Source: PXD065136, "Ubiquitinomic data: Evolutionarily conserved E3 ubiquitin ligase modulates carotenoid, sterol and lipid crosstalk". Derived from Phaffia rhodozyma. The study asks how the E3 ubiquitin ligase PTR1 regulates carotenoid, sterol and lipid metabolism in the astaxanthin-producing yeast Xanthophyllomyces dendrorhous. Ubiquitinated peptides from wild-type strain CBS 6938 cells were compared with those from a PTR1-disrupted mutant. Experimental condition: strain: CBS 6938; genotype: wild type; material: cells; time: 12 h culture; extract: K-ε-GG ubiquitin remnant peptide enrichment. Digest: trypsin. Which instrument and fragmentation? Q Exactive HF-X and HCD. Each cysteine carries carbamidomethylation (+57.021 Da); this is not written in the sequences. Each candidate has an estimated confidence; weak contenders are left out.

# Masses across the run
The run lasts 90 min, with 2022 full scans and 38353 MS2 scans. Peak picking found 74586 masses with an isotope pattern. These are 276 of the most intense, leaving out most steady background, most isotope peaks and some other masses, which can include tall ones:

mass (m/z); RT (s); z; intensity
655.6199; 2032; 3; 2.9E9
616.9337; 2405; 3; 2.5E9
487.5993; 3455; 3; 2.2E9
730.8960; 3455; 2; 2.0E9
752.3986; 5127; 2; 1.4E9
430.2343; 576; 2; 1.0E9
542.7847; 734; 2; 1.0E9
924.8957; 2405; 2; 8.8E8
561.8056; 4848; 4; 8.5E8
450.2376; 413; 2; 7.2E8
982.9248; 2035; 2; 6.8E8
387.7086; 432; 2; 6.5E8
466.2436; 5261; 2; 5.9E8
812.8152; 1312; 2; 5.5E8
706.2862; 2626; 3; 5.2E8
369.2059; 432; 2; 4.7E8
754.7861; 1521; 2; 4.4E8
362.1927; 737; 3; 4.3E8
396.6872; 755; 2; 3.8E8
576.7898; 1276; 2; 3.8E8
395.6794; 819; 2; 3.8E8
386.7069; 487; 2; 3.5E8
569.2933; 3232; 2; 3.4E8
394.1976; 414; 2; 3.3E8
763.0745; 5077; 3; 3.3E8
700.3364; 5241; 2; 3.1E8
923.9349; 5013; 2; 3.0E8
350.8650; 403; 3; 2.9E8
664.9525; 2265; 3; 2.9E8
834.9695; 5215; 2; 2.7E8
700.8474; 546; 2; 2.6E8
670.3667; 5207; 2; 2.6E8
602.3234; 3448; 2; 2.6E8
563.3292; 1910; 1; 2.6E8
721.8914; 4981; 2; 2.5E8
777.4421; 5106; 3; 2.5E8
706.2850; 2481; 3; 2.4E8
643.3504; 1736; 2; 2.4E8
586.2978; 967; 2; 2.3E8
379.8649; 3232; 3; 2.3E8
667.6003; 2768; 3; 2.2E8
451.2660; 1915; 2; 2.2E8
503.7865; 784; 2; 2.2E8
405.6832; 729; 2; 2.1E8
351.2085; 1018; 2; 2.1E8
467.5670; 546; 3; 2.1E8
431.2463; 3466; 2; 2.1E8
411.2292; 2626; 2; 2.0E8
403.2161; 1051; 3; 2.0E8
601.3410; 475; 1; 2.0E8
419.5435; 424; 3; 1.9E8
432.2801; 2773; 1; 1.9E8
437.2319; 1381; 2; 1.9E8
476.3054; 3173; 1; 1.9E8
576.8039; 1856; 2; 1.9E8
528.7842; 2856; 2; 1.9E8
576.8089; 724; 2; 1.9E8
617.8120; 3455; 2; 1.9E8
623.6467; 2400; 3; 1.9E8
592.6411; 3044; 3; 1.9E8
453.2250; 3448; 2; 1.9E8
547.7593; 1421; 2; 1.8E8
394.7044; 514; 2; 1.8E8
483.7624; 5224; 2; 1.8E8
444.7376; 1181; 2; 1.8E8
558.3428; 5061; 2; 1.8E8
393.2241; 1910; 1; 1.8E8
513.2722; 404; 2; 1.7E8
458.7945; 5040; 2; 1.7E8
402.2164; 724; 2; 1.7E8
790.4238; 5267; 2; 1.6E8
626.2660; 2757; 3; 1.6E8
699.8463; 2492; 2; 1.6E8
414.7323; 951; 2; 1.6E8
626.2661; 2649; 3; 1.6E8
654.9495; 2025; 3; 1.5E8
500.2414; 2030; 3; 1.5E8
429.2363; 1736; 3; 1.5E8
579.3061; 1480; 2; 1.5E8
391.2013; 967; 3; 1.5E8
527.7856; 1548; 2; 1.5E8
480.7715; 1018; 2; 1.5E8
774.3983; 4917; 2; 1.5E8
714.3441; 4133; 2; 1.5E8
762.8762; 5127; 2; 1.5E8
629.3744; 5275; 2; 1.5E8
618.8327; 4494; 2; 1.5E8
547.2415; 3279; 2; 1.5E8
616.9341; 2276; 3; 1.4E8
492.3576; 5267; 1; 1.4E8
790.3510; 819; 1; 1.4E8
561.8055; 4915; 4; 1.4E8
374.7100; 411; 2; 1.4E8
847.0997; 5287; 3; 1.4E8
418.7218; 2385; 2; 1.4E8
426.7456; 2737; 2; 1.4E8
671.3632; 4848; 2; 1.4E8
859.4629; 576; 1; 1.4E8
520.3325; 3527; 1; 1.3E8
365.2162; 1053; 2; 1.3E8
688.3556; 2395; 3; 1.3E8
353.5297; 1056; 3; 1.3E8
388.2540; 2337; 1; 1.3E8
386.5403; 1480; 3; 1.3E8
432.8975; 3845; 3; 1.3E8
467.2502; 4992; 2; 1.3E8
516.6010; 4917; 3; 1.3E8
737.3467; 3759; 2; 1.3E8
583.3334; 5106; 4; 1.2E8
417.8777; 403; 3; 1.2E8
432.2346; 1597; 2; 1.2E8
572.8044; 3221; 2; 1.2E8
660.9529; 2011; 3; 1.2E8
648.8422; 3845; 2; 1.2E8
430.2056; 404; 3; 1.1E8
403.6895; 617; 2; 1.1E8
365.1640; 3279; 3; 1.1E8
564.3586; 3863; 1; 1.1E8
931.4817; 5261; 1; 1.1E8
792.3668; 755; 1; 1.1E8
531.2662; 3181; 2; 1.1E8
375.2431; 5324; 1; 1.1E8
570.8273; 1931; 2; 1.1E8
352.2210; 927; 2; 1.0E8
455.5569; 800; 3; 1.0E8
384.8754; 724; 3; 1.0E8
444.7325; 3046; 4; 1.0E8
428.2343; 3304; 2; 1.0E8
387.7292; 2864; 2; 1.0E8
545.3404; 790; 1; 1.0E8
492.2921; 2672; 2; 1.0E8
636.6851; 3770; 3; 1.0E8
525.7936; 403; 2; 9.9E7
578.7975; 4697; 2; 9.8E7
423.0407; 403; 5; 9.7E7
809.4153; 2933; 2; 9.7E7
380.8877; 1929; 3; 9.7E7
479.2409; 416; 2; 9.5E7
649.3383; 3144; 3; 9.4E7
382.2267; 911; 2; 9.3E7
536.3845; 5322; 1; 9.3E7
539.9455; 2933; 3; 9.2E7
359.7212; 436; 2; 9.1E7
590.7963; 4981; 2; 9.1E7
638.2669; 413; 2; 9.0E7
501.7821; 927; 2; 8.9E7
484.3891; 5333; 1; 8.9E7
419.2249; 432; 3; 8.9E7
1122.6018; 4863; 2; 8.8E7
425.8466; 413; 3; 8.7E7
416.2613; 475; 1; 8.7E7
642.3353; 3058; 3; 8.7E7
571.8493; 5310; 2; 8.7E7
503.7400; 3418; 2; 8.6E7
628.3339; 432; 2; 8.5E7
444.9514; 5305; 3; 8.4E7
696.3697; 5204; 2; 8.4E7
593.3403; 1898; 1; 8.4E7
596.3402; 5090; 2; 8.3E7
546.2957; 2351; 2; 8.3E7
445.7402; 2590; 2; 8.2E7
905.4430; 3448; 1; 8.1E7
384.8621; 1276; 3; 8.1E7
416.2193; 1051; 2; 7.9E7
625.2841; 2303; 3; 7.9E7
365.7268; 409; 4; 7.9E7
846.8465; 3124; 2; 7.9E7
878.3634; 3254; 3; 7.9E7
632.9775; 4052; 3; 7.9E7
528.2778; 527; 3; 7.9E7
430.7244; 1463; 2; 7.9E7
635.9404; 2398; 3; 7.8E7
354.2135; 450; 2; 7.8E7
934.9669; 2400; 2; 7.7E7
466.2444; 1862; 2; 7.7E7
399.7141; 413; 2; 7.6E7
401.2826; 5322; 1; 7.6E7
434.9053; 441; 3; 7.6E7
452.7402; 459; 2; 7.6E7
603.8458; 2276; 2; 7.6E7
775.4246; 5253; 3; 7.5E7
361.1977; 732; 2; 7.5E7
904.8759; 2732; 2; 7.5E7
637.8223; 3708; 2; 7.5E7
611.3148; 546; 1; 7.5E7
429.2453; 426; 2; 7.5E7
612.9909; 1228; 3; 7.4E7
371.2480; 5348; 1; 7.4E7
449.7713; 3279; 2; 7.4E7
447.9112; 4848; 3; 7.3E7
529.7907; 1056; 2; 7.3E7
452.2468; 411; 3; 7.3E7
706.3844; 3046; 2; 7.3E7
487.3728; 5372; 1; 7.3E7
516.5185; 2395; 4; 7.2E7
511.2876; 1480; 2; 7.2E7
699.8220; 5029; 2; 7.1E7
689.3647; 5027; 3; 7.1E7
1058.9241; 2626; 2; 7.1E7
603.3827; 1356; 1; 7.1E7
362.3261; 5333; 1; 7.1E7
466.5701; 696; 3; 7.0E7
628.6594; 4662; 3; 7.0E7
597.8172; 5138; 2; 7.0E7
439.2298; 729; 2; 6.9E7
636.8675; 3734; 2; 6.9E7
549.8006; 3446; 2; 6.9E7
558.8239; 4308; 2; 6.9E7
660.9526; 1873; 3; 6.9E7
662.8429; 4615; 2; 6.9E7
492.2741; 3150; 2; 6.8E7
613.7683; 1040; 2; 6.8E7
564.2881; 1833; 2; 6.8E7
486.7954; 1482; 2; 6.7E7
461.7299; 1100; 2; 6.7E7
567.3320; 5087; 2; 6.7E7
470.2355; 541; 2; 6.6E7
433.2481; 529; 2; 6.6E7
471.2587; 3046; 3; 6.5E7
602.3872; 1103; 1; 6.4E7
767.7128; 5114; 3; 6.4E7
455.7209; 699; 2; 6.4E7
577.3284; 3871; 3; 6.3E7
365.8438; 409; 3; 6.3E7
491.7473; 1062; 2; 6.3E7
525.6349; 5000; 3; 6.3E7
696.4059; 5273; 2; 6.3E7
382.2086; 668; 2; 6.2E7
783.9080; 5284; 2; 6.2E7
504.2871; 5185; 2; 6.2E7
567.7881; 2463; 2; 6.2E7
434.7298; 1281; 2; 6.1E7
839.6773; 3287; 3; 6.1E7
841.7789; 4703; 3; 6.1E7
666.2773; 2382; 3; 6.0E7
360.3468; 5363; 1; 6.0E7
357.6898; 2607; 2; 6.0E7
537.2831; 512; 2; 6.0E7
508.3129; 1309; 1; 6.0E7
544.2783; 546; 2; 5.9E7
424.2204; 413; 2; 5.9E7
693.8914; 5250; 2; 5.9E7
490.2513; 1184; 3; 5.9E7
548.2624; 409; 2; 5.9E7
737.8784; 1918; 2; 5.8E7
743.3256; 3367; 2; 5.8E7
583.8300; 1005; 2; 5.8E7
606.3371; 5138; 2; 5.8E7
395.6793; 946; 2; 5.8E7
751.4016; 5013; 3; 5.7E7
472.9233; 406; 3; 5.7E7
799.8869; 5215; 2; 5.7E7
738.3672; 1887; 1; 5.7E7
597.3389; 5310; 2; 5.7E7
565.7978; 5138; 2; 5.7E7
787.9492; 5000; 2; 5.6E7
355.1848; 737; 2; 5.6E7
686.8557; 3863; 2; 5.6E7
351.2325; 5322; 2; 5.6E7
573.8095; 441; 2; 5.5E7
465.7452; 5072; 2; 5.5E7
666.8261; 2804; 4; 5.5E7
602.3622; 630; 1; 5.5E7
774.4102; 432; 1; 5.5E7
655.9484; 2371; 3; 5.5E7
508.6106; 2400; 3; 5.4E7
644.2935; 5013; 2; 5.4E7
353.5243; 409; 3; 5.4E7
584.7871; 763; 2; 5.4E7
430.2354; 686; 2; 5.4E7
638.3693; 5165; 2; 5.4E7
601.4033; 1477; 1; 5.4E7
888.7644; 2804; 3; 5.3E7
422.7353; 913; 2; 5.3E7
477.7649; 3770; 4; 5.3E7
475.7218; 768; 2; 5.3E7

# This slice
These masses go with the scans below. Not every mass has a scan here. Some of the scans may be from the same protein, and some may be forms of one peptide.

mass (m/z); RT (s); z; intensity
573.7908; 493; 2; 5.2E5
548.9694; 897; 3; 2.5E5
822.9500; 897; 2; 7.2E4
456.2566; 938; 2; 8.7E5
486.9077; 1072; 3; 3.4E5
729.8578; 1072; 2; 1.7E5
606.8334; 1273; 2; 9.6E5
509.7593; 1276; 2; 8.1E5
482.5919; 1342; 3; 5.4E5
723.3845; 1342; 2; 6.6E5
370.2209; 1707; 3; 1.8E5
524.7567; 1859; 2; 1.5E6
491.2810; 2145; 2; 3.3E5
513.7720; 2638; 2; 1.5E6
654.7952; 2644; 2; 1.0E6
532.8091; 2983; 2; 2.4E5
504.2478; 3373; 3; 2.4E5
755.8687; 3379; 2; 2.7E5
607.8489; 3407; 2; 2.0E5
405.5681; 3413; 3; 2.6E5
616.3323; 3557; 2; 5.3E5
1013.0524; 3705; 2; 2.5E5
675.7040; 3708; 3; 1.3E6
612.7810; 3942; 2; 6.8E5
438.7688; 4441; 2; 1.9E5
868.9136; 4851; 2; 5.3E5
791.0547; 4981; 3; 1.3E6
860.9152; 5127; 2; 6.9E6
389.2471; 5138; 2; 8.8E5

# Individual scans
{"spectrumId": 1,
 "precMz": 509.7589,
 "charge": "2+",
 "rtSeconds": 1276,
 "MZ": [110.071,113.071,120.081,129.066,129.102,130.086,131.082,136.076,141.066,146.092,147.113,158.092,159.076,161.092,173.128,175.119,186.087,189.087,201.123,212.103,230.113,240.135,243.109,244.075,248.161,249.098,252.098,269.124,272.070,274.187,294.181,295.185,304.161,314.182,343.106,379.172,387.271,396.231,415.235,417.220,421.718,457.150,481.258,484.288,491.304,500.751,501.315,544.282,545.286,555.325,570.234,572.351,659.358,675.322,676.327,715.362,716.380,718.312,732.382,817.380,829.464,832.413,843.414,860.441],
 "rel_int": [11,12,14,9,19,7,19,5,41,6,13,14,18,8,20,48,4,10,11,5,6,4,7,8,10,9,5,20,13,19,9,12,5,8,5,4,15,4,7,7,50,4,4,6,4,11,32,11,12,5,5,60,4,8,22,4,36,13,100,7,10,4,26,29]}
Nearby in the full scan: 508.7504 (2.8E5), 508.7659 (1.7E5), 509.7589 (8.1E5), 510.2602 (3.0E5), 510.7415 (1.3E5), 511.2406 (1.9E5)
Candidate sequences:
#1 GTQCANLVR (99%)
Protein: Uridylate kinase (A0A0F7SRV9, Phaffia rhodozyma)
Annotation: 131.082 -> a2+, 141.066 -> b2-H2O+, 158.092 -> y1-NH3+, 159.076 -> b2+, 175.119 -> y1+, 186.087 -> internal AN, 212.103 -> internal TQ-H2O, 230.113 -> internal TQ, 269.124 -> b3-H2O+, 274.187 -> y2+, 387.271 -> y3+, 484.288 -> y4-NH3+, 500.751 -> parent-H2O++, 501.315 -> y4+, 555.325 -> y5-NH3+, 572.351 -> y5+, 715.362 -> y6-NH3+, 732.382 -> y6+, 843.414 -> y7-NH3+, 860.441 -> y7+

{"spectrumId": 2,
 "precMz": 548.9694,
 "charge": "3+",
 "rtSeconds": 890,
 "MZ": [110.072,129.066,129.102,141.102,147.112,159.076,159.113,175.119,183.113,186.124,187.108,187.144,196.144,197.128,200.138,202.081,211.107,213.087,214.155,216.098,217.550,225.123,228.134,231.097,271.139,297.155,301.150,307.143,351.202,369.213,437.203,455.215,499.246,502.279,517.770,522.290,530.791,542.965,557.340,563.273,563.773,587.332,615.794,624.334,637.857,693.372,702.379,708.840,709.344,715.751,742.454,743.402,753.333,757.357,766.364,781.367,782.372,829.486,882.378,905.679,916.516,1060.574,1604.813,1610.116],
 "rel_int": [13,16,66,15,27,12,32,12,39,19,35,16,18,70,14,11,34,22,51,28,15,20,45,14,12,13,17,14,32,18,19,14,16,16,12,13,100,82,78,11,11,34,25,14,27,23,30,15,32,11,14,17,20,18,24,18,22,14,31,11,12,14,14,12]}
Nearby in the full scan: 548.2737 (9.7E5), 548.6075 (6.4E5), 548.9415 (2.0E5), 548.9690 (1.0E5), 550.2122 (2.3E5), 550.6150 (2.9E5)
Candidate sequences:
#1 QIETLGSSSGKPK[+114.0429]AK (98%)
Protein: Peptidyl-prolyl cis-trans isomerase (A0A0F7SQI1, Phaffia rhodozyma)
Annotation: 129.102 -> y1-H2O+, 147.112 -> y1+, 200.138 -> y2-H2O+, 214.155 -> a2+, 225.123 -> b2-NH3+, 455.215 -> b4-NH3+, 502.279 -> y9++, 530.791 -> y10++, 542.965 -> parent-H2O+++, 557.340 -> y4+, 587.332 -> y11++, 624.334 -> b6-H2O+, 637.857 -> y12++, 693.372 -> y13-H2O++, 702.379 -> y13++, 742.454 -> y6+, 829.486 -> y7+, 916.516 -> y8+, 1060.574 -> y10+

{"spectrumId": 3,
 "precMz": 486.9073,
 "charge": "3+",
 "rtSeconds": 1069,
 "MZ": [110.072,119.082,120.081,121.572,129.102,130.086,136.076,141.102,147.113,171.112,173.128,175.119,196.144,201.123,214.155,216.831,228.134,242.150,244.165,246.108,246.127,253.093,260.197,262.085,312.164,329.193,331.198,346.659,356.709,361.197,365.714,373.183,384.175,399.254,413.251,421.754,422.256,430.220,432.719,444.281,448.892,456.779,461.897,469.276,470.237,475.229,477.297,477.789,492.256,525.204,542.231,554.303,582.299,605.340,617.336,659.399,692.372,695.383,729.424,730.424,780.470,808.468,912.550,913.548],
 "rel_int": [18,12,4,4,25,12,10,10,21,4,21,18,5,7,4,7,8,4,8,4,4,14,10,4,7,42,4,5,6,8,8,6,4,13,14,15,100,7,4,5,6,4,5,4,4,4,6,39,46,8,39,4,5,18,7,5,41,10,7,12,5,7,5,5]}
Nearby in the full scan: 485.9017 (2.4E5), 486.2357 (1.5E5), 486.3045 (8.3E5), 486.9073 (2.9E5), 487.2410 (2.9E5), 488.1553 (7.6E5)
Candidate sequences:
#1 HDGTGGK[+114.0429]SIYPGR (99%)
Protein: Peptidyl-prolyl cis-trans isomerase (A0A0F7SQI1, Phaffia rhodozyma)
Annotation: 110.072 -> Imm-H, 136.076 -> Imm-Y, 175.119 -> y1+, 253.093 -> b2+, 312.164 -> y3-NH3+, 329.193 -> y3+, 384.175 -> b7++, 475.229 -> y4-NH3+, 492.256 -> y4+, 525.204 -> b6+, 605.340 -> y5+, 692.372 -> y6+

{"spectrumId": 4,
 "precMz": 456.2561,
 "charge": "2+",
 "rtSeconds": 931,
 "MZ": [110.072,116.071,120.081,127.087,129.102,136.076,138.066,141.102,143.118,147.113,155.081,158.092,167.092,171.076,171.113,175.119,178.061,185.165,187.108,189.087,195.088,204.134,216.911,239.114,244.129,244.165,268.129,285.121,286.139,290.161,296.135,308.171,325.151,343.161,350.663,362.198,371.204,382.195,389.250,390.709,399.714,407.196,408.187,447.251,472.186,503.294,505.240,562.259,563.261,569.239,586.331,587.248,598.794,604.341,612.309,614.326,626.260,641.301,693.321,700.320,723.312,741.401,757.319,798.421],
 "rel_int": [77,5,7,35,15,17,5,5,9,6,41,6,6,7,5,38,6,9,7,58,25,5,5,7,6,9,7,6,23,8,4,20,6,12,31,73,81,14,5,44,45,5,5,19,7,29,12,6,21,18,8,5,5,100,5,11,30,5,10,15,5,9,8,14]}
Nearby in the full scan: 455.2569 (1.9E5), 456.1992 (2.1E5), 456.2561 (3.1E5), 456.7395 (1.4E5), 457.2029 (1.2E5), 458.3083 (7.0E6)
Candidate sequences: unknown

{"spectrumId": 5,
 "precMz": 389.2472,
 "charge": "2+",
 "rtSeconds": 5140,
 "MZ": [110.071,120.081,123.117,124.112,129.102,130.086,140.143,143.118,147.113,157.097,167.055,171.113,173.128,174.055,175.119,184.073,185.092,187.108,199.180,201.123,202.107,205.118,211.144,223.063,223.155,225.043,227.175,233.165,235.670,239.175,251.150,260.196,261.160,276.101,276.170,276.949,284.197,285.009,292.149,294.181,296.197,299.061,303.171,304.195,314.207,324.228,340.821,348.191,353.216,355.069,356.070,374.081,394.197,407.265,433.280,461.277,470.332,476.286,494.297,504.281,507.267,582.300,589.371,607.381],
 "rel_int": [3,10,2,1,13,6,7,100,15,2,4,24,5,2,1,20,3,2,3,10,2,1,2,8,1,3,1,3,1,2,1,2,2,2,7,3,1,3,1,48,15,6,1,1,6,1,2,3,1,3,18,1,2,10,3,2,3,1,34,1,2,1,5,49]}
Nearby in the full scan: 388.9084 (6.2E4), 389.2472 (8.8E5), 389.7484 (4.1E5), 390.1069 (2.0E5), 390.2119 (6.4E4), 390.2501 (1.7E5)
Candidate sequences:
#1 GLLSIFK (95%)
Protein: Peptidyl-prolyl cis-trans isomerase (A0A0F7SQI1, Phaffia rhodozyma)
Annotation: 120.081 -> Imm-F, 129.102 -> y1-H2O+, 130.086 -> y1-NH3+, 143.118 -> a2+, 147.113 -> y1+, 171.113 -> b2+, 173.128 -> internal LS-CO, 199.180 -> internal LL-CO, 201.123 -> internal LS, 227.175 -> internal LL, 233.165 -> internal IF-CO, 261.160 -> internal IF, 276.170 -> y2-H2O+, 284.197 -> b3+, 294.181 -> y2+, 296.197 -> internal LLS-H2O, 304.195 -> y5++, 314.207 -> internal LLS, 348.191 -> internal SIF, 353.216 -> b4-H2O+, 407.265 -> y3+, 461.277 -> internal LSIF, 476.286 -> y4-H2O+, 494.297 -> y4+, 589.371 -> y5-H2O+, 607.381 -> y5+

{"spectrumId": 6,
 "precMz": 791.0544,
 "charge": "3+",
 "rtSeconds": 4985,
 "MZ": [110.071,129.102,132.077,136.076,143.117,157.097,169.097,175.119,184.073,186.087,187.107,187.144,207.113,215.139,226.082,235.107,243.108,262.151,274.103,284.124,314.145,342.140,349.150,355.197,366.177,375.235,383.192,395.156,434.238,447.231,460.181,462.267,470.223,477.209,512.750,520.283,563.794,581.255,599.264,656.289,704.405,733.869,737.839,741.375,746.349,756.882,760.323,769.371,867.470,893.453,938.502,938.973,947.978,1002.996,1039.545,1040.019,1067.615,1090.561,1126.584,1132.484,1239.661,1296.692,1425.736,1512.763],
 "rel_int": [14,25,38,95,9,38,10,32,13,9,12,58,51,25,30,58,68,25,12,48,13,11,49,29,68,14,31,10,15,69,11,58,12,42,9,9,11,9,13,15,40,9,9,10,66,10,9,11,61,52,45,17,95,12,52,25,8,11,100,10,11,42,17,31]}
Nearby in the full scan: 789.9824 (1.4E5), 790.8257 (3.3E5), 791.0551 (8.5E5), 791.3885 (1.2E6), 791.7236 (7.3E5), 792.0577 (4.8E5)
Candidate sequences:
#1 YANQPADVSEGISTAYK[+114.0429]SLSR (99%)
Protein: Autophagy-related protein 2 (A0A0F7SNN9, Phaffia rhodozyma)
Annotation: 136.076 -> Imm-Y, 169.097 -> internal PA, 175.119 -> y1+, 186.087 -> internal AN, 187.107 -> internal VS, 207.113 -> a2+, 235.107 -> b2+, 243.108 -> internal NQ, 262.151 -> y2+, 274.103 -> internal SEG, 284.124 -> internal PAD, 314.145 -> internal ANQ, 349.150 -> b3+, 375.235 -> y3+, 383.192 -> internal PADV, 434.238 -> y6++, 460.181 -> b4-NH3+, 462.267 -> y4+, 470.223 -> internal PADVS, 477.209 -> b4+, 520.283 -> y8++, 563.794 -> y9++, 599.264 -> internal PADVSE, 704.405 -> y5+, 756.882 -> y13++, 760.323 -> b7+, 867.470 -> y6+, 938.502 -> y7+, 938.973 -> y17-H2O++, 947.978 -> y17++, 1002.996 -> y18-H2O++, 1039.545 -> y8+, 1126.584 -> y9+, 1132.484 -> b11+, 1239.661 -> y10+, 1296.692 -> y11+, 1425.736 -> y12+, 1512.763 -> y13+

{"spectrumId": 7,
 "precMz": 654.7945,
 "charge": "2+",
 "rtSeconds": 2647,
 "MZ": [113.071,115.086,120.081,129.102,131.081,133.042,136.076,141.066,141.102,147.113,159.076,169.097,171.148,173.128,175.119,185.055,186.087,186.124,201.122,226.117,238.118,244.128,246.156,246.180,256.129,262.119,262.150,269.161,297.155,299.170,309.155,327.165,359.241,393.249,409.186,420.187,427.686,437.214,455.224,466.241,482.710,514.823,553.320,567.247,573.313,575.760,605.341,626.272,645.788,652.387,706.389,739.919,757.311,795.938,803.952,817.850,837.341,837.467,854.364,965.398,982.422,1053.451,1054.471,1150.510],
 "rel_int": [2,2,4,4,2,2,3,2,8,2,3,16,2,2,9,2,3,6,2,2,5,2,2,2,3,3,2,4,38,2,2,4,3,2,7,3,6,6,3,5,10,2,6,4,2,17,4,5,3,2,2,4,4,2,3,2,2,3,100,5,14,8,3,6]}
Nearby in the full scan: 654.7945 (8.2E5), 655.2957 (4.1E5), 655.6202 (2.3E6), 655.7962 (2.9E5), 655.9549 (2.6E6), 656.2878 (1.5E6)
Candidate sequences:
#1 GTPAQPMCGFSR (99%)
Protein: Monothiol glutaredoxin-5, mitochondrial (A0A0F7SIY9, Phaffia rhodozyma)
Annotation: 120.081 -> Imm-F, 131.081 -> a2+, 133.042 -> Imm-C(cam), 141.066 -> b2-H2O+, 141.102 -> internal PA-CO, 159.076 -> b2+, 169.097 -> internal PA, 175.119 -> y1+, 226.117 -> internal QP, 238.118 -> b3-H2O+, 256.129 -> b3+, 262.150 -> y2+, 297.155 -> internal PAQ, 299.170 -> a4+, 309.155 -> b4-H2O+, 327.165 -> b4+, 427.686 -> y7++, 437.214 -> b5-H2O+, 455.224 -> b5+, 466.241 -> y4+, 482.710 -> y8-H2O++, 567.247 -> y10-NH3++, 575.760 -> y10++, 626.272 -> y5+, 645.788 -> parent-H2O++, 757.311 -> y6+, 837.341 -> y7-NH3+, 854.364 -> y7+, 965.398 -> y8-NH3+, 982.422 -> y8+, 1053.451 -> y9+, 1150.510 -> y10+
Probable co-eluting peptide: GGAGSGGGSCYGCGQVGHLAR, charge 3, m/z 655.62; its peaks: 186.087 -> b3+, 246.156 -> y2+, 359.241 -> y3+, 553.320 -> y5+, 652.387 -> y6+, 837.467 -> y8+

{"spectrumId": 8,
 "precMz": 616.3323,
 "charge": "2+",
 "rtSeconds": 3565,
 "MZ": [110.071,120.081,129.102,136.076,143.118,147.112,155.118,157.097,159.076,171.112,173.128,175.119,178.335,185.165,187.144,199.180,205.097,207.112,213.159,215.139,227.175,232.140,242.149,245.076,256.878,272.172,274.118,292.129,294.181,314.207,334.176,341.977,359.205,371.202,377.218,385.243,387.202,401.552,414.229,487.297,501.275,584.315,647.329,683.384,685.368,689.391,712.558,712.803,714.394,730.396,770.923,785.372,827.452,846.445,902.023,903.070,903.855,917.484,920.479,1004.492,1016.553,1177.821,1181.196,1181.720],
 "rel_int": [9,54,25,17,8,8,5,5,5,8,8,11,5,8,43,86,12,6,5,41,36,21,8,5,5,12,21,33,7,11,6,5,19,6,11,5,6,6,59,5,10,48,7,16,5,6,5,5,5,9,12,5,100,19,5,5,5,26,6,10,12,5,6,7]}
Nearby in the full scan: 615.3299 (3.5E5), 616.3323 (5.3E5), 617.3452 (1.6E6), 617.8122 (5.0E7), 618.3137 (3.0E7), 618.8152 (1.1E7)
Candidate sequences:
#1 FGSIPGWKPSR (99%)
Protein: PanE, apbA (A0A0F7STJ6, Phaffia rhodozyma)
Annotation: 120.081 -> Imm-F, 175.119 -> y1+, 205.097 -> b2+, 274.118 -> b3-H2O+, 292.129 -> b3+, 359.205 -> y3+, 387.202 -> b4-H2O+, 414.229 -> y7++, 487.297 -> y4+, 730.396 -> y6+, 827.452 -> y7+

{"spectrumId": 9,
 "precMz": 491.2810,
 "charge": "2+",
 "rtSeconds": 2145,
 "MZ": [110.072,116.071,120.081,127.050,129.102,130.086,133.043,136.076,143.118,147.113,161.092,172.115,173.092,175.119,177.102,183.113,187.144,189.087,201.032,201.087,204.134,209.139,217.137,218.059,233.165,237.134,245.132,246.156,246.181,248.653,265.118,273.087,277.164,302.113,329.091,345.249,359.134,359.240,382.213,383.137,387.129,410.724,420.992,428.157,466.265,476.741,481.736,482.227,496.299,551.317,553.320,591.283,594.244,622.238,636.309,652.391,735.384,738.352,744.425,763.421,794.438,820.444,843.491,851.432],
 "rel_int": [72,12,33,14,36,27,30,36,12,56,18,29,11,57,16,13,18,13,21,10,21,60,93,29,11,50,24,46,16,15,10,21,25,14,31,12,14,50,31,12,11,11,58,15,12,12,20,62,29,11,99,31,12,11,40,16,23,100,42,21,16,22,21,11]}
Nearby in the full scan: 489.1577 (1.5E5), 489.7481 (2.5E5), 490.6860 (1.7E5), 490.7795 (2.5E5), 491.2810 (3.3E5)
Candidate sequences:
#1 HVNIGDVVK isolated at M+1 (99%)
Protein: Adenylate kinase isoenzyme 6 homolog (A0A0F7SVG9, Phaffia rhodozyma)
Annotation: 110.072 -> Imm-H, 129.102 -> y1-H2O+, 130.086 -> y1-NH3+, 147.113 -> y1+, 209.139 -> a2+, 237.134 -> b2+, 246.181 -> y2+, 345.249 -> y3+, 636.309 -> b6+, 735.384 -> b7+, 744.425 -> y7+, 843.491 -> y8+

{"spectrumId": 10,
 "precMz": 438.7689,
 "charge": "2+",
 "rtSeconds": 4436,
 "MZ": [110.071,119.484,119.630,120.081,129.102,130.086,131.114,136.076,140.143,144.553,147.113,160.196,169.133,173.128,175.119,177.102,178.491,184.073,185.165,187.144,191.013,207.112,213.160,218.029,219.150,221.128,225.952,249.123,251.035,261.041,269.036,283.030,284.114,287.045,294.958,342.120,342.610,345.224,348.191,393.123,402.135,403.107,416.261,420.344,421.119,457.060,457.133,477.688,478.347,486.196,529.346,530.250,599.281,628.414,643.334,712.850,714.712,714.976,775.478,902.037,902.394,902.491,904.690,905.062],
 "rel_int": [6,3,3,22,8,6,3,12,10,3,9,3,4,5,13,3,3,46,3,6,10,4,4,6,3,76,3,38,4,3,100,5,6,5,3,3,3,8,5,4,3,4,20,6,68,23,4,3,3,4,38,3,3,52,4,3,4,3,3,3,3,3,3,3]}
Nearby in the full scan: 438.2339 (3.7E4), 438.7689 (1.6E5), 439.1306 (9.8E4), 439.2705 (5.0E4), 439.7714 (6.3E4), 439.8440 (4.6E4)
Candidate sequences:
#1 TFVLIQR (95%)
Protein: PanE, apbA (A0A0F7STJ6, Phaffia rhodozyma)
Annotation: 120.081 -> Imm-F, 175.119 -> y1+, 221.128 -> a2+, 249.123 -> b2+, 348.191 -> b3+, 416.261 -> y3+, 529.346 -> y4+, 628.414 -> y5+, 775.478 -> y6+

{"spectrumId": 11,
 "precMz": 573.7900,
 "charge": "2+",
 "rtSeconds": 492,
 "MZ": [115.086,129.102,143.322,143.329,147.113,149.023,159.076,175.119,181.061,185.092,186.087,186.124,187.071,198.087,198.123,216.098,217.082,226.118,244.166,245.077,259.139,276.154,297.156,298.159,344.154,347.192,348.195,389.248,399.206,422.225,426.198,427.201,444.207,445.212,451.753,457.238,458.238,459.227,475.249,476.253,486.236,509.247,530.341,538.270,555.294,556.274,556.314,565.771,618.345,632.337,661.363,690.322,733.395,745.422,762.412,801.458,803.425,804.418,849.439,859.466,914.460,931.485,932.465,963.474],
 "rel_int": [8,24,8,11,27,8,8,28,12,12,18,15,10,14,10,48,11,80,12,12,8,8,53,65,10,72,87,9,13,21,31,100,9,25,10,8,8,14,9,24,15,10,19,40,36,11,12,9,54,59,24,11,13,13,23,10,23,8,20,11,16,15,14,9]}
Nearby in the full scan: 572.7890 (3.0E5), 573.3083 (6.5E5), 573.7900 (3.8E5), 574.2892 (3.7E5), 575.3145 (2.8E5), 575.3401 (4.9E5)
Candidate sequences:
#1 SQQGQPVSTSK (99%)
Protein: Uncharacterized protein (A0A0F7SGC6, Phaffia rhodozyma)
Annotation: 129.102 -> y1-H2O+, 147.113 -> y1+, 198.087 -> b2-H2O+, 216.098 -> b2+, 344.154 -> b3+, 422.225 -> y4+, 457.238 -> y9-H2O++, 618.345 -> y6+, 803.425 -> y8+, 914.460 -> y9-NH3+, 931.485 -> y9+

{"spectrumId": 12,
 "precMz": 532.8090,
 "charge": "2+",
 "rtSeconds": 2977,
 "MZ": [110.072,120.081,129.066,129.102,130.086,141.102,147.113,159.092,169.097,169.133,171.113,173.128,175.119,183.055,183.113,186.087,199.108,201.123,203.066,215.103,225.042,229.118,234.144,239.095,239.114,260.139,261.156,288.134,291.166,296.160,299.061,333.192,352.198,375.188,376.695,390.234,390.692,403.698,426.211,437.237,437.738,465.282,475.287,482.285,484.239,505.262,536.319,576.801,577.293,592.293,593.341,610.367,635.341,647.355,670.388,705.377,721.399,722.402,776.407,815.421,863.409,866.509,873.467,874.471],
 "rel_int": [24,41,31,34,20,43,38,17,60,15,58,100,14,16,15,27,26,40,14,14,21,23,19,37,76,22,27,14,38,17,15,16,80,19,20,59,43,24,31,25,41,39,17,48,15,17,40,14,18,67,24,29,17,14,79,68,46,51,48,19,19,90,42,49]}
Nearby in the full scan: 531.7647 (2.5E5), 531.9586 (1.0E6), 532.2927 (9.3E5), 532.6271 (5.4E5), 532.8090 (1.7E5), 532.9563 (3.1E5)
Candidate sequences:
#1 TPPVPTSPLR (90%)
Protein: Multi-sensor hybrid histidine kinase (A0A0F7SQF5, Phaffia rhodozyma)
Annotation: 171.113 -> a2+, 175.119 -> y1+, 199.108 -> b2+, 296.160 -> b3+, 482.285 -> y9++, 670.388 -> y6+, 866.509 -> y8+

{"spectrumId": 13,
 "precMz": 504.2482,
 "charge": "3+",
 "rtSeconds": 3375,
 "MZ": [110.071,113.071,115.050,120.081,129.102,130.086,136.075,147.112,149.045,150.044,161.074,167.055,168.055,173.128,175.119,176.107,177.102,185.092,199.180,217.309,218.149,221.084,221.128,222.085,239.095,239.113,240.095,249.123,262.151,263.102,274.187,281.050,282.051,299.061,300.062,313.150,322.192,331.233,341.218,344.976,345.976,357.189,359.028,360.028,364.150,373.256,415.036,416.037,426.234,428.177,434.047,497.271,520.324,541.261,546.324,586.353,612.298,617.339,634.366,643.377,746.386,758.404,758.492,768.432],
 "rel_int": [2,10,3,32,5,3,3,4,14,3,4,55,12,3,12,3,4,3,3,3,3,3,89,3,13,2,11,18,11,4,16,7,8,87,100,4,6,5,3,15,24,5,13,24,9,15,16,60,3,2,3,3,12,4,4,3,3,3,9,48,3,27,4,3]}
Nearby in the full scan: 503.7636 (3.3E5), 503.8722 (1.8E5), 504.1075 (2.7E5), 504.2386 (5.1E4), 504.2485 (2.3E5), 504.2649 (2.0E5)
Candidate sequences:
#1 GGK[+114.0429]FEDENFVVR (90%)
Protein: Peptidyl-prolyl cis-trans isomerase (A0A0F7SQI1, Phaffia rhodozyma)
Annotation: 115.050 -> b2+, 120.081 -> Imm-F, 175.119 -> y1+, 274.187 -> y2+, 357.189 -> b3+, 373.256 -> y3+, 520.324 -> y4+, 617.339 -> y5-NH3+, 634.366 -> y5+, 746.386 -> y6-NH3+
Probable co-eluting peptide: TFDPSQLAK, charge 2, m/z 503.76; its peaks: 147.112 -> y1+, 218.149 -> y2+, 249.123 -> b2+, 331.233 -> y3+, 364.150 -> b3+, 546.324 -> y5+, 643.377 -> y6+, 758.404 -> y7+

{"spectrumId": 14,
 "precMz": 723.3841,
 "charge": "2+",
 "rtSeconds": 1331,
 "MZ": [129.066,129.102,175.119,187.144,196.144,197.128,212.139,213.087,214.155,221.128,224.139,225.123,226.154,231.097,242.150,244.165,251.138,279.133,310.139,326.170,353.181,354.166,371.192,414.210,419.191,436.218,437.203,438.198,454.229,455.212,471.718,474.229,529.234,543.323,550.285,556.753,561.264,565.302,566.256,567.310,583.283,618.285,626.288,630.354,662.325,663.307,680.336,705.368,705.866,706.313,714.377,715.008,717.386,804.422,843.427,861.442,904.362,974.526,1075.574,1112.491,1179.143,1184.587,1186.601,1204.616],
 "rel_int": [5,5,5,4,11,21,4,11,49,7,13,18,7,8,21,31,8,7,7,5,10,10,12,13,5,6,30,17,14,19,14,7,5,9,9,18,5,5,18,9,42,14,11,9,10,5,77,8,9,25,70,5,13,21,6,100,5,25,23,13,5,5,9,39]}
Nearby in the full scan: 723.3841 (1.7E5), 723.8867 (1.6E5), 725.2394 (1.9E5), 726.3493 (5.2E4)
Against scan 2, this peptide measures about 199.13 Da lighter. Shifted by that mass: scan 2's y6+ to 543.323 (y4+ here), y7+ to 630.354 (y5+ here), y8+ to 717.386 (y6+ here), y10+ to 861.442 (y8+ here).
Candidate sequences:
#1 QIETLGSSSGK[+114.0429]PK (99%)
Protein: Peptidyl-prolyl cis-trans isomerase (A0A0F7SQI1, Phaffia rhodozyma)
Annotation: 129.102 -> y1-H2O+, 213.087 -> internal ET-H2O, 214.155 -> a2+, 224.139 -> b2-H2O+, 225.123 -> b2-NH3+, 226.154 -> y2-H2O+, 231.097 -> internal ET, 242.150 -> b2+, 244.165 -> y2+, 353.181 -> b3-H2O+, 354.166 -> b3-NH3+, 371.192 -> b3+, 454.229 -> b4-H2O+, 455.212 -> b4-NH3+, 474.229 -> internal SSGK[+114.0429], 543.323 -> y4+, 567.310 -> b5-H2O+, 630.354 -> y5+, 714.377 -> parent-H2O++, 717.386 -> y6+, 804.422 -> y7+, 843.427 -> y8-H2O+, 861.442 -> y8+, 974.526 -> y9+, 1075.574 -> y10+, 1184.587 -> b11-H2O+, 1186.601 -> y11-H2O+, 1204.616 -> y11+

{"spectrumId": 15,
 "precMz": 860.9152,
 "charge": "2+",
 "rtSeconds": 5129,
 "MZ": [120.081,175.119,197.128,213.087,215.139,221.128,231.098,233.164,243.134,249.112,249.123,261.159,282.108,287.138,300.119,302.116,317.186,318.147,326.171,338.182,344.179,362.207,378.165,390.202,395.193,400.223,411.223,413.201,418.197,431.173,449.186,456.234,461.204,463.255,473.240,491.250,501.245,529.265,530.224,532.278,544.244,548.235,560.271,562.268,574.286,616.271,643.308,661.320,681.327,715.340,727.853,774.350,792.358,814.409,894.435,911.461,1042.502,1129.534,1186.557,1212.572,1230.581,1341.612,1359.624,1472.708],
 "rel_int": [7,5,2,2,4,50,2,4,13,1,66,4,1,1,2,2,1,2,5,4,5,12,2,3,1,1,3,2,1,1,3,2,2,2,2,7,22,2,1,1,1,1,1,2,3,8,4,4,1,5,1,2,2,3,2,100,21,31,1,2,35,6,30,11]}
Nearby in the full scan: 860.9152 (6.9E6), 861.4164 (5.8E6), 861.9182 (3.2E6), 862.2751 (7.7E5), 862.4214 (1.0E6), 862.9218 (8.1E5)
Candidate sequences:
#1 TFIETSMPVVDYYR (99%)
Protein: Uridylate kinase (A0A0F7SRV9, Phaffia rhodozyma)
Annotation: 120.081 -> Imm-F, 175.119 -> y1+, 197.128 -> internal PV, 213.087 -> internal ET-H2O, 215.139 -> internal IE-CO, 221.128 -> a2+, 231.098 -> internal ET, 233.164 -> internal FI-CO, 243.134 -> internal IE, 249.123 -> b2+, 261.159 -> internal FI, 326.171 -> internal IET-H2O, 338.182 -> y2+, 344.179 -> internal IET, 362.207 -> b3+, 378.165 -> internal VDY, 390.202 -> internal FIE, 411.223 -> internal PVVD, 456.234 -> y7++, 463.255 -> a4+, 473.240 -> b4-H2O+, 491.250 -> b4+, 501.245 -> y3+, 574.286 -> b5-H2O+, 616.271 -> y4+, 661.320 -> b6-H2O+, 715.340 -> y5+, 727.853 -> y12-H2O++, 792.358 -> b7-H2O+, 814.409 -> y6+, 894.435 -> y7-NH3+, 911.461 -> y7+, 1042.502 -> y8+, 1129.534 -> y9+, 1212.572 -> y10-H2O+, 1230.581 -> y10+, 1341.612 -> y11-H2O+, 1359.624 -> y11+, 1472.708 -> y12+

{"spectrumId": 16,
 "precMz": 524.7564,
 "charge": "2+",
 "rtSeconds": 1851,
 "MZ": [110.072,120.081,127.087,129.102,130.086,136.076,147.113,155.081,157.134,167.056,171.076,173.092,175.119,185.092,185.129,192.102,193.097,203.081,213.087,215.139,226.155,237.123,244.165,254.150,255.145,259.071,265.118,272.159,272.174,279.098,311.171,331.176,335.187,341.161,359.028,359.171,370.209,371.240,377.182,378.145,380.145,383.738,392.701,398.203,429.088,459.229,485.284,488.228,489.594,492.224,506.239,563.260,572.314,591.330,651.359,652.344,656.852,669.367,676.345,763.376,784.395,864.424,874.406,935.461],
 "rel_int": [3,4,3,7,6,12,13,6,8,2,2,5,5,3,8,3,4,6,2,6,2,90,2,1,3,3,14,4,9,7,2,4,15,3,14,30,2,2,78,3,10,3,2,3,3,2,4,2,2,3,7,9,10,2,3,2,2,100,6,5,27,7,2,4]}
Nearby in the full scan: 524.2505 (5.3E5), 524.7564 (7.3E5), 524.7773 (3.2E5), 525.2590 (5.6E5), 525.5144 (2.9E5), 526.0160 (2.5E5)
Candidate sequences:
#1 TYDPSNVPR (99%)
Protein: Uncharacterized MYND Zn-finger protein (A0A0F7SPX4, Phaffia rhodozyma)
Annotation: 136.076 -> Imm-Y, 175.119 -> y1+, 185.092 -> internal PS, 213.087 -> internal DP, 237.123 -> a2+, 255.145 -> y2-NH3+, 265.118 -> b2+, 272.174 -> y2+, 279.098 -> internal YD, 311.171 -> internal NVP, 335.187 -> y6++, 371.240 -> y3+, 380.145 -> b3+, 392.701 -> y7++, 398.203 -> internal PSNV, 485.284 -> y4+, 572.314 -> y5+, 651.359 -> y6-H2O+, 652.344 -> y6-NH3+, 669.367 -> y6+, 784.395 -> y7+

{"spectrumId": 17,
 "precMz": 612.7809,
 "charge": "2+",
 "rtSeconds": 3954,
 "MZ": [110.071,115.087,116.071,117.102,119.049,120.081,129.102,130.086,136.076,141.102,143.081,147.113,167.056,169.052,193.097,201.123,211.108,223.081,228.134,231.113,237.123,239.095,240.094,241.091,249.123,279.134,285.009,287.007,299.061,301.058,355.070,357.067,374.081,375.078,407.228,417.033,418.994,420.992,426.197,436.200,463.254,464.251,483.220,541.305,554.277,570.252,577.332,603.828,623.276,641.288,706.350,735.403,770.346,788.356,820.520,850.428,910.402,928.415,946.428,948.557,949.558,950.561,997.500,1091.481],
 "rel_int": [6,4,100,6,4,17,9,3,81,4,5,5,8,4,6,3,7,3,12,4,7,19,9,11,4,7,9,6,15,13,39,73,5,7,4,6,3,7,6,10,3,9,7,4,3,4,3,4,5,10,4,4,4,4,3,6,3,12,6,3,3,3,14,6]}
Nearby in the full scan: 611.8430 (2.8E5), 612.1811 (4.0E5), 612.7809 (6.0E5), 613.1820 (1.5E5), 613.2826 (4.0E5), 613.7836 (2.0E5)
Candidate sequences:
#1 [-17.0265]-QEK[+114.0429]SAFTGYP (99%)
Protein: Actin cortical patch SUR7/pH-response regulator PalI (A0A0F7SHG3, Phaffia rhodozyma)
Annotation: 116.071 -> y1+, 120.081 -> Imm-F, 136.076 -> Imm-Y, 231.113 -> internal FT-H2O, 249.123 -> internal FT, 279.134 -> y2+, 436.200 -> b7-H2O++, 483.220 -> b3+, 570.252 -> b4+, 623.276 -> b5-H2O+, 641.288 -> b5+, 770.346 -> b6-H2O+, 788.356 -> b6+, 928.415 -> b8-H2O+, 946.428 -> b8+, 1091.481 -> b9-H2O+

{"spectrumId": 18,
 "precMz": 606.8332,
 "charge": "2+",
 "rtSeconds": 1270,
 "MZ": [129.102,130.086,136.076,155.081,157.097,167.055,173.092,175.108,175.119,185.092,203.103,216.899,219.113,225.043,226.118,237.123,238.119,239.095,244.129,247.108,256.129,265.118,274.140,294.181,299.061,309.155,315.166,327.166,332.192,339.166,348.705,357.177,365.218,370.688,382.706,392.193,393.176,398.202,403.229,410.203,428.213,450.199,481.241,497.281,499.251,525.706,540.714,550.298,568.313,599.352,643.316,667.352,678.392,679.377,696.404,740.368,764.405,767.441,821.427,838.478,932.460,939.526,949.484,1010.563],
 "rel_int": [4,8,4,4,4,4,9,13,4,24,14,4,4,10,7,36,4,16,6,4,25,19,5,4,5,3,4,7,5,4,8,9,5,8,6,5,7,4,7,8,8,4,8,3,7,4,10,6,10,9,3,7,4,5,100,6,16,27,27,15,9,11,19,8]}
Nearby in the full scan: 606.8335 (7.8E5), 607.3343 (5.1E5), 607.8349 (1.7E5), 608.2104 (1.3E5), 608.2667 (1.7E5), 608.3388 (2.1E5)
Candidate sequences:
#1 TTATAAPPVANAK (99%)
Protein: Uncharacterized MYND Zn-finger protein (A0A0F7SPX4, Phaffia rhodozyma)
Annotation: 129.102 -> y1-H2O+, 130.086 -> y1-NH3+, 155.081 -> internal TA-H2O, 173.092 -> internal TA, 175.108 -> a2+, 185.092 -> b2-H2O+, 203.103 -> b2+, 226.118 -> internal ATA-H2O, 244.129 -> internal ATA, 256.129 -> b3-H2O+, 274.140 -> b3+, 294.181 -> internal PPV, 315.166 -> y3-NH3+, 332.192 -> y3+, 348.705 -> y7++, 357.177 -> b4-H2O+, 365.218 -> internal APPV, 403.229 -> y4+, 428.213 -> b5-H2O+, 499.251 -> b6-H2O+, 550.298 -> internal PPVANA, 599.352 -> y6+, 679.377 -> y7-NH3+, 696.404 -> y7+, 767.441 -> y8+, 838.478 -> y9+, 939.526 -> y10+, 1010.563 -> y11+

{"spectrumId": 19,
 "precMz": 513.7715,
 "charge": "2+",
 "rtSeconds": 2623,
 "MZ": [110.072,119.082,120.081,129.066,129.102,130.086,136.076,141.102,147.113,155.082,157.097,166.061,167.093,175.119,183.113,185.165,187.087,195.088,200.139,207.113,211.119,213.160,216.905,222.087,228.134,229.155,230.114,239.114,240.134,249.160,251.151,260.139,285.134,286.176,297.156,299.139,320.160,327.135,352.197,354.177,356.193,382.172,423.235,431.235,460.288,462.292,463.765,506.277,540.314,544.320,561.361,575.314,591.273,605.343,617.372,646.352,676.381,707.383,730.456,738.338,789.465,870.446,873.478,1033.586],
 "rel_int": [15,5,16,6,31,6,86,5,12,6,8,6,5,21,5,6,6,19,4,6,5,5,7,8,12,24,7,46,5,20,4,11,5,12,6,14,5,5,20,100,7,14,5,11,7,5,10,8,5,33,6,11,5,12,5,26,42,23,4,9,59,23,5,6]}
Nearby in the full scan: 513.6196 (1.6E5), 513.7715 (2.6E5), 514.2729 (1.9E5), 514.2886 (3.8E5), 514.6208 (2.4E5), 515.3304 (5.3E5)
Candidate sequences:
#1 GVYYLQQR (98%)
Protein: Proteasome assembly chaperone 2 (A0A0F7SPC0, Phaffia rhodozyma)
Annotation: 129.102 -> a2+, 136.076 -> Imm-Y, 157.097 -> b2+, 175.119 -> y1+, 320.160 -> b3+, 431.235 -> y3+, 544.320 -> y4+, 707.383 -> y5+, 870.446 -> y6+
Probable co-eluting peptide: THLAVLMSR, charge 2, m/z 514.29; its peaks: 239.114 -> b2+, 352.197 -> b3+, 423.235 -> b4+, 506.277 -> y4+, 605.343 -> y5+, 676.381 -> y6+, 789.465 -> y7+

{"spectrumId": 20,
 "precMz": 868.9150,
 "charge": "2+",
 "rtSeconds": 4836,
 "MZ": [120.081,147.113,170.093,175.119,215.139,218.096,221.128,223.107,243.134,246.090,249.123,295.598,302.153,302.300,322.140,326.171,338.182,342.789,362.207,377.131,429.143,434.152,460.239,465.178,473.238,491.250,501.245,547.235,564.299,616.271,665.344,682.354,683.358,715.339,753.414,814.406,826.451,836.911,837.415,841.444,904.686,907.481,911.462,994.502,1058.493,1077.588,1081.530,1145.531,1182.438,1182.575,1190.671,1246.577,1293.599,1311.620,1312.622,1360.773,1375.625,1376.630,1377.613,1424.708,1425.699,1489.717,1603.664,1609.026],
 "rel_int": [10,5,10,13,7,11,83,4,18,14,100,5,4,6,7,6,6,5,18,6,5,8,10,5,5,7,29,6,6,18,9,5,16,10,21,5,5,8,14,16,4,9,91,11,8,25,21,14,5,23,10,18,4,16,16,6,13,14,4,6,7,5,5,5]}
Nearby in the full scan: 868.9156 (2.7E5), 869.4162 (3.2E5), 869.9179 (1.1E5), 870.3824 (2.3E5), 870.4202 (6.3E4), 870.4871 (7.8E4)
Against scan 15, the neutral mass is about 16.00 Da heavier. Recurring here: scan 15's b4+, y1+, y2+, y3+, y4+, y5+, y6+ and y7+. Shifted by that mass: scan 15's y8+ to 1058.493, y9+ to 1145.531, y10+ to 1246.577, y11+ to 1375.625.
Candidate sequences:
#1 TFIETSM[+15.9949]PVVDYYR (99%)
Protein: Uridylate kinase (A0A0F7SRV9, Phaffia rhodozyma)
Annotation: 120.081 -> Imm-F, 175.119 -> y1+, 215.139 -> internal IE-CO, 221.128 -> a2+, 243.134 -> internal IE, 249.123 -> b2+, 338.182 -> y2+, 362.207 -> b3+, 473.238 -> b4-H2O+, 491.250 -> b4+, 501.245 -> y3+, 616.271 -> y4+, 715.339 -> y5+, 814.406 -> y6+, 836.911 -> parent-CH4SO++, 837.415 -> parent-CH4SO++ iso1, 911.462 -> y7+, 994.502 -> y8-CH4SO+, 1058.493 -> y8+, 1081.530 -> y9-CH4SO+, 1145.531 -> y9+, 1182.575 -> y10-CH4SO+, 1246.577 -> y10+, 1311.620 -> y11-CH4SO+, 1312.622 -> y11-CH4SO+ iso1, 1375.625 -> y11+, 1376.630 -> y11+ iso1, 1424.708 -> y12-CH4SO+, 1425.699 -> y12-CH4SO+ iso1

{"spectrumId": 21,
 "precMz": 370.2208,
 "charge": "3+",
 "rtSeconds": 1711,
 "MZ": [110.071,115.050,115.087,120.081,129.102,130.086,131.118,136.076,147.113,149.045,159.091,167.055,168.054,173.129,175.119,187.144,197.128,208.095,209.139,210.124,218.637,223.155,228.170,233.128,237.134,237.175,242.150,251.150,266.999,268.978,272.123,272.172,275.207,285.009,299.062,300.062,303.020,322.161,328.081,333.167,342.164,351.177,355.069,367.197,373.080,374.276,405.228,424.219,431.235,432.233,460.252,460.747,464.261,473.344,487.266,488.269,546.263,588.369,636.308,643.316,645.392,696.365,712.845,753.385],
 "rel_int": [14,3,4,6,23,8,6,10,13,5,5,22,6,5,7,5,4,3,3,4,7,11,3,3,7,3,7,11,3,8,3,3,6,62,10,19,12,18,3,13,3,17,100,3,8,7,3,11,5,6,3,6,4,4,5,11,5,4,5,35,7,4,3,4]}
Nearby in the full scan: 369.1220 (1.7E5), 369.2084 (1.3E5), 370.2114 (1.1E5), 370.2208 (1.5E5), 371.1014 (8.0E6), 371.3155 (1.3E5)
Candidate sequences:
#1 HVNIGDVVKK (99%)
Protein: Adenylate kinase isoenzyme 6 homolog (A0A0F7SVG9, Phaffia rhodozyma)
Annotation: 110.071 -> Imm-H, 129.102 -> y1-H2O+, 130.086 -> y1-NH3+, 147.113 -> y1+, 209.139 -> a2+, 237.134 -> b2+, 237.175 -> y4++, 275.207 -> y2+, 333.167 -> b3-H2O+, 351.177 -> b3+, 374.276 -> y3+, 464.261 -> b4+, 473.344 -> y4+, 588.369 -> y5+, 636.308 -> b6+, 645.392 -> y6+

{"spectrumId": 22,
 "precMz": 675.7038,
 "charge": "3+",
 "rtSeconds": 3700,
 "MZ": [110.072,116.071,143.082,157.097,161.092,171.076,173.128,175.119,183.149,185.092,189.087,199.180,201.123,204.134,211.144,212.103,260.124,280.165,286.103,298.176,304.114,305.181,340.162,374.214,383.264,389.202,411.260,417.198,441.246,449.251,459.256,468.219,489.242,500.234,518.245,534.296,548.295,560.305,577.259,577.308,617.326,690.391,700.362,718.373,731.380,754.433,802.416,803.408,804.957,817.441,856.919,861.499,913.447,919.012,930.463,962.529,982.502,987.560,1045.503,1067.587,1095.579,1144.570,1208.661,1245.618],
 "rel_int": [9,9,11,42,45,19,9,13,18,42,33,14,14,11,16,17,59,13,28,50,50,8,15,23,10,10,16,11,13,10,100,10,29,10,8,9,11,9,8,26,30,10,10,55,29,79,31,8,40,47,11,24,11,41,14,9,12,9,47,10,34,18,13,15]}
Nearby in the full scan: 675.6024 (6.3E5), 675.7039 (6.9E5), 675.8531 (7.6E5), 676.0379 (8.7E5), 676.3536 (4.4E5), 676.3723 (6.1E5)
Candidate sequences:
#1 TSDLTPRPNIIVTGTPGTGK (99%)
Protein: Adenylate kinase isoenzyme 6 homolog (A0A0F7SVG9, Phaffia rhodozyma)
Annotation: 161.092 -> a2+, 171.076 -> b2-H2O+, 173.128 -> internal VT-CO, 189.087 -> b2+, 201.123 -> internal VT, 204.134 -> y2+, 212.103 -> internal PN, 260.124 -> internal TGT, 286.103 -> b3-H2O+, 304.114 -> b3+, 305.181 -> y3+, 389.202 -> a4+, 417.198 -> b4+, 441.246 -> y5-H2O+, 459.256 -> y5+, 500.234 -> b5-H2O+, 518.245 -> b5+, 548.295 -> b10++, 560.305 -> y6+, 617.326 -> y7+, 700.362 -> y8-H2O+, 718.373 -> y8+, 754.433 -> y15++, 804.957 -> y16++, 817.441 -> y9+, 861.499 -> y17++, 919.012 -> y18++, 962.529 -> y19++, 982.502 -> b9+, 1067.587 -> a10+, 1095.579 -> b10+, 1208.661 -> b11+

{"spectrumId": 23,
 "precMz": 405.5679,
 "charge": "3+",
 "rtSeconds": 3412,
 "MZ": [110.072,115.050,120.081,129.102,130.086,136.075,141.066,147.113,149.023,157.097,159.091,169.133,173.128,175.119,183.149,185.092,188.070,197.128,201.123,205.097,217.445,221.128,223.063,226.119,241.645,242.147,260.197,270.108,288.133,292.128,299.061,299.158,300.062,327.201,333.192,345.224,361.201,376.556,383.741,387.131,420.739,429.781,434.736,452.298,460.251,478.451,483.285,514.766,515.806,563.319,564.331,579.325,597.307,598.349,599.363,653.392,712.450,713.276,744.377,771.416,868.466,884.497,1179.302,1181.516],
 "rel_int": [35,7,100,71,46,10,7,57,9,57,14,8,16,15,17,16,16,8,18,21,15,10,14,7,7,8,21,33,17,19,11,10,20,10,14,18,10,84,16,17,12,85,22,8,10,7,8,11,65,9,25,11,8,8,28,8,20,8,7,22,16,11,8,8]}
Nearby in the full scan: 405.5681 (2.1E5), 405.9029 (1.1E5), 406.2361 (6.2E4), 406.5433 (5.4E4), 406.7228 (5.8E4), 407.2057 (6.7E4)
Candidate sequences:
#1 SPGDVRPVFLK (99%)
Protein: Exosomal 3'-5' exoribonuclease complex, subunit Rrp41 and related exoribonucleases (A0A0F7SKA9, Phaffia rhodozyma)
Annotation: 120.081 -> Imm-F, 129.102 -> y1-H2O+, 130.086 -> y1-NH3+, 147.113 -> y1+, 157.097 -> a2+, 185.092 -> b2+, 260.197 -> y2+, 270.108 -> internal PGD, 376.556 -> y10+++, 429.781 -> y7++, 452.298 -> internal VRPV, 515.806 -> y9++, 564.331 -> y10++

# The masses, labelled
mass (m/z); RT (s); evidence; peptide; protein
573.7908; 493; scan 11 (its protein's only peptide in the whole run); SQQGQPVSTSK; Uncharacterized protein (A0A0F7SGC6) (rests on one peptide)
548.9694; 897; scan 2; QIETLGSSSGKPK[+114.0429]AK; Peptidyl-prolyl cis-trans isomerase (A0A0F7SQI1)
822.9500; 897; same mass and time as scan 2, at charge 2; QIETLGSSSGKPK[+114.0429]AK; Peptidyl-prolyl cis-trans isomerase (A0A0F7SQI1)
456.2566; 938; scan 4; unknown; -
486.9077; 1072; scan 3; HDGTGGK[+114.0429]SIYPGR; Peptidyl-prolyl cis-trans isomerase (A0A0F7SQI1)
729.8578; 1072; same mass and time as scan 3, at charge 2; HDGTGGK[+114.0429]SIYPGR; Peptidyl-prolyl cis-trans isomerase (A0A0F7SQI1)
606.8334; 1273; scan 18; TTATAAPPVANAK; Uncharacterized MYND Zn-finger protein (A0A0F7SPX4)
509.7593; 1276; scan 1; GTQCANLVR; Uridylate kinase (A0A0F7SRV9)
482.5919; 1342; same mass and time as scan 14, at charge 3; QIETLGSSSGK[+114.0429]PK; Peptidyl-prolyl cis-trans isomerase (A0A0F7SQI1)
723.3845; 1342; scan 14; QIETLGSSSGK[+114.0429]PK; Peptidyl-prolyl cis-trans isomerase (A0A0F7SQI1)
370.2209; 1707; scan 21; HVNIGDVVKK; Adenylate kinase isoenzyme 6 homolog (A0A0F7SVG9)
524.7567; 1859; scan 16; TYDPSNVPR; Uncharacterized MYND Zn-finger protein (A0A0F7SPX4)
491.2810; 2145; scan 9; HVNIGDVVK isolated at M+1; Adenylate kinase isoenzyme 6 homolog (A0A0F7SVG9)
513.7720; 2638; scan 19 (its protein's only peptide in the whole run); GVYYLQQR; Proteasome assembly chaperone 2 (A0A0F7SPC0) (rests on one peptide)
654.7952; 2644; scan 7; GTPAQPMCGFSR; Monothiol glutaredoxin-5, mitochondrial (A0A0F7SIY9)
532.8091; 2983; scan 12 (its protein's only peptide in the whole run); TPPVPTSPLR; Multi-sensor hybrid histidine kinase (A0A0F7SQF5) (rests on one peptide)
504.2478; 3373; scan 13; GGK[+114.0429]FEDENFVVR; Peptidyl-prolyl cis-trans isomerase (A0A0F7SQI1)
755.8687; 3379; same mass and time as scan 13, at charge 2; GGK[+114.0429]FEDENFVVR; Peptidyl-prolyl cis-trans isomerase (A0A0F7SQI1)
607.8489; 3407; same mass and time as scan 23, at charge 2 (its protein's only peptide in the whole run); SPGDVRPVFLK; Exosomal 3'-5' exoribonuclease complex, subunit Rrp41 and related exoribonucleases (A0A0F7SKA9) (rests on one peptide)
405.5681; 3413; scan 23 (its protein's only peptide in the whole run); SPGDVRPVFLK; Exosomal 3'-5' exoribonuclease complex, subunit Rrp41 and related exoribonucleases (A0A0F7SKA9) (rests on one peptide)
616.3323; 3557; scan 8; FGSIPGWKPSR; PanE, apbA (A0A0F7STJ6)
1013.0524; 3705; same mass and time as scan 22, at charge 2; TSDLTPRPNIIVTGTPGTGK; Adenylate kinase isoenzyme 6 homolog (A0A0F7SVG9)
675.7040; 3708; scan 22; TSDLTPRPNIIVTGTPGTGK; Adenylate kinase isoenzyme 6 homolog (A0A0F7SVG9)
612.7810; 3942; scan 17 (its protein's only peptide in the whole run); [-17.0265]-QEK[+114.0429]SAFTGYP; Actin cortical patch SUR7/pH-response regulator PalI (A0A0F7SHG3) (rests on one peptide)
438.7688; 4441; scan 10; TFVLIQR; PanE, apbA (A0A0F7STJ6)
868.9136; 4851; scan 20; TFIETSM[+15.9949]PVVDYYR; Uridylate kinase (A0A0F7SRV9)
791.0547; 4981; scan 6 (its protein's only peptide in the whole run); YANQPADVSEGISTAYK[+114.0429]SLSR; Autophagy-related protein 2 (A0A0F7SNN9) (rests on one peptide)
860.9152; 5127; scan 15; TFIETSMPVVDYYR; Uridylate kinase (A0A0F7SRV9)
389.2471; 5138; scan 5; GLLSIFK; Peptidyl-prolyl cis-trans isomerase (A0A0F7SQI1)

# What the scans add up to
- Scans 1, 15 and 20: 2 peptides of Uridylate kinase (A0A0F7SRV9, Phaffia rhodozyma). These scans cover residues 30-38 and 171-184 of its 215 residues.
- Scans 2, 3, 5, 13 and 14: 5 peptides of Peptidyl-prolyl cis-trans isomerase (A0A0F7SQI1, Phaffia rhodozyma). These scans cover residues 2-8, 101-125 and 175-189 of its 207 residues.
- Scans 8 and 10: 2 peptides of PanE, apbA (A0A0F7STJ6, Phaffia rhodozyma). These scans cover residues 59-69 and 113-119 of its 320 residues.
- Scans 9, 21 and 22: 3 peptides of Adenylate kinase isoenzyme 6 homolog (A0A0F7SVG9, Phaffia rhodozyma). These scans cover residues 2-21 and 38-47 of its 196 residues.
- Scans 16 and 18: 2 peptides of Uncharacterized MYND Zn-finger protein (A0A0F7SPX4, Phaffia rhodozyma). These scans cover residues 188-200 and 460-468 of its 560 residues.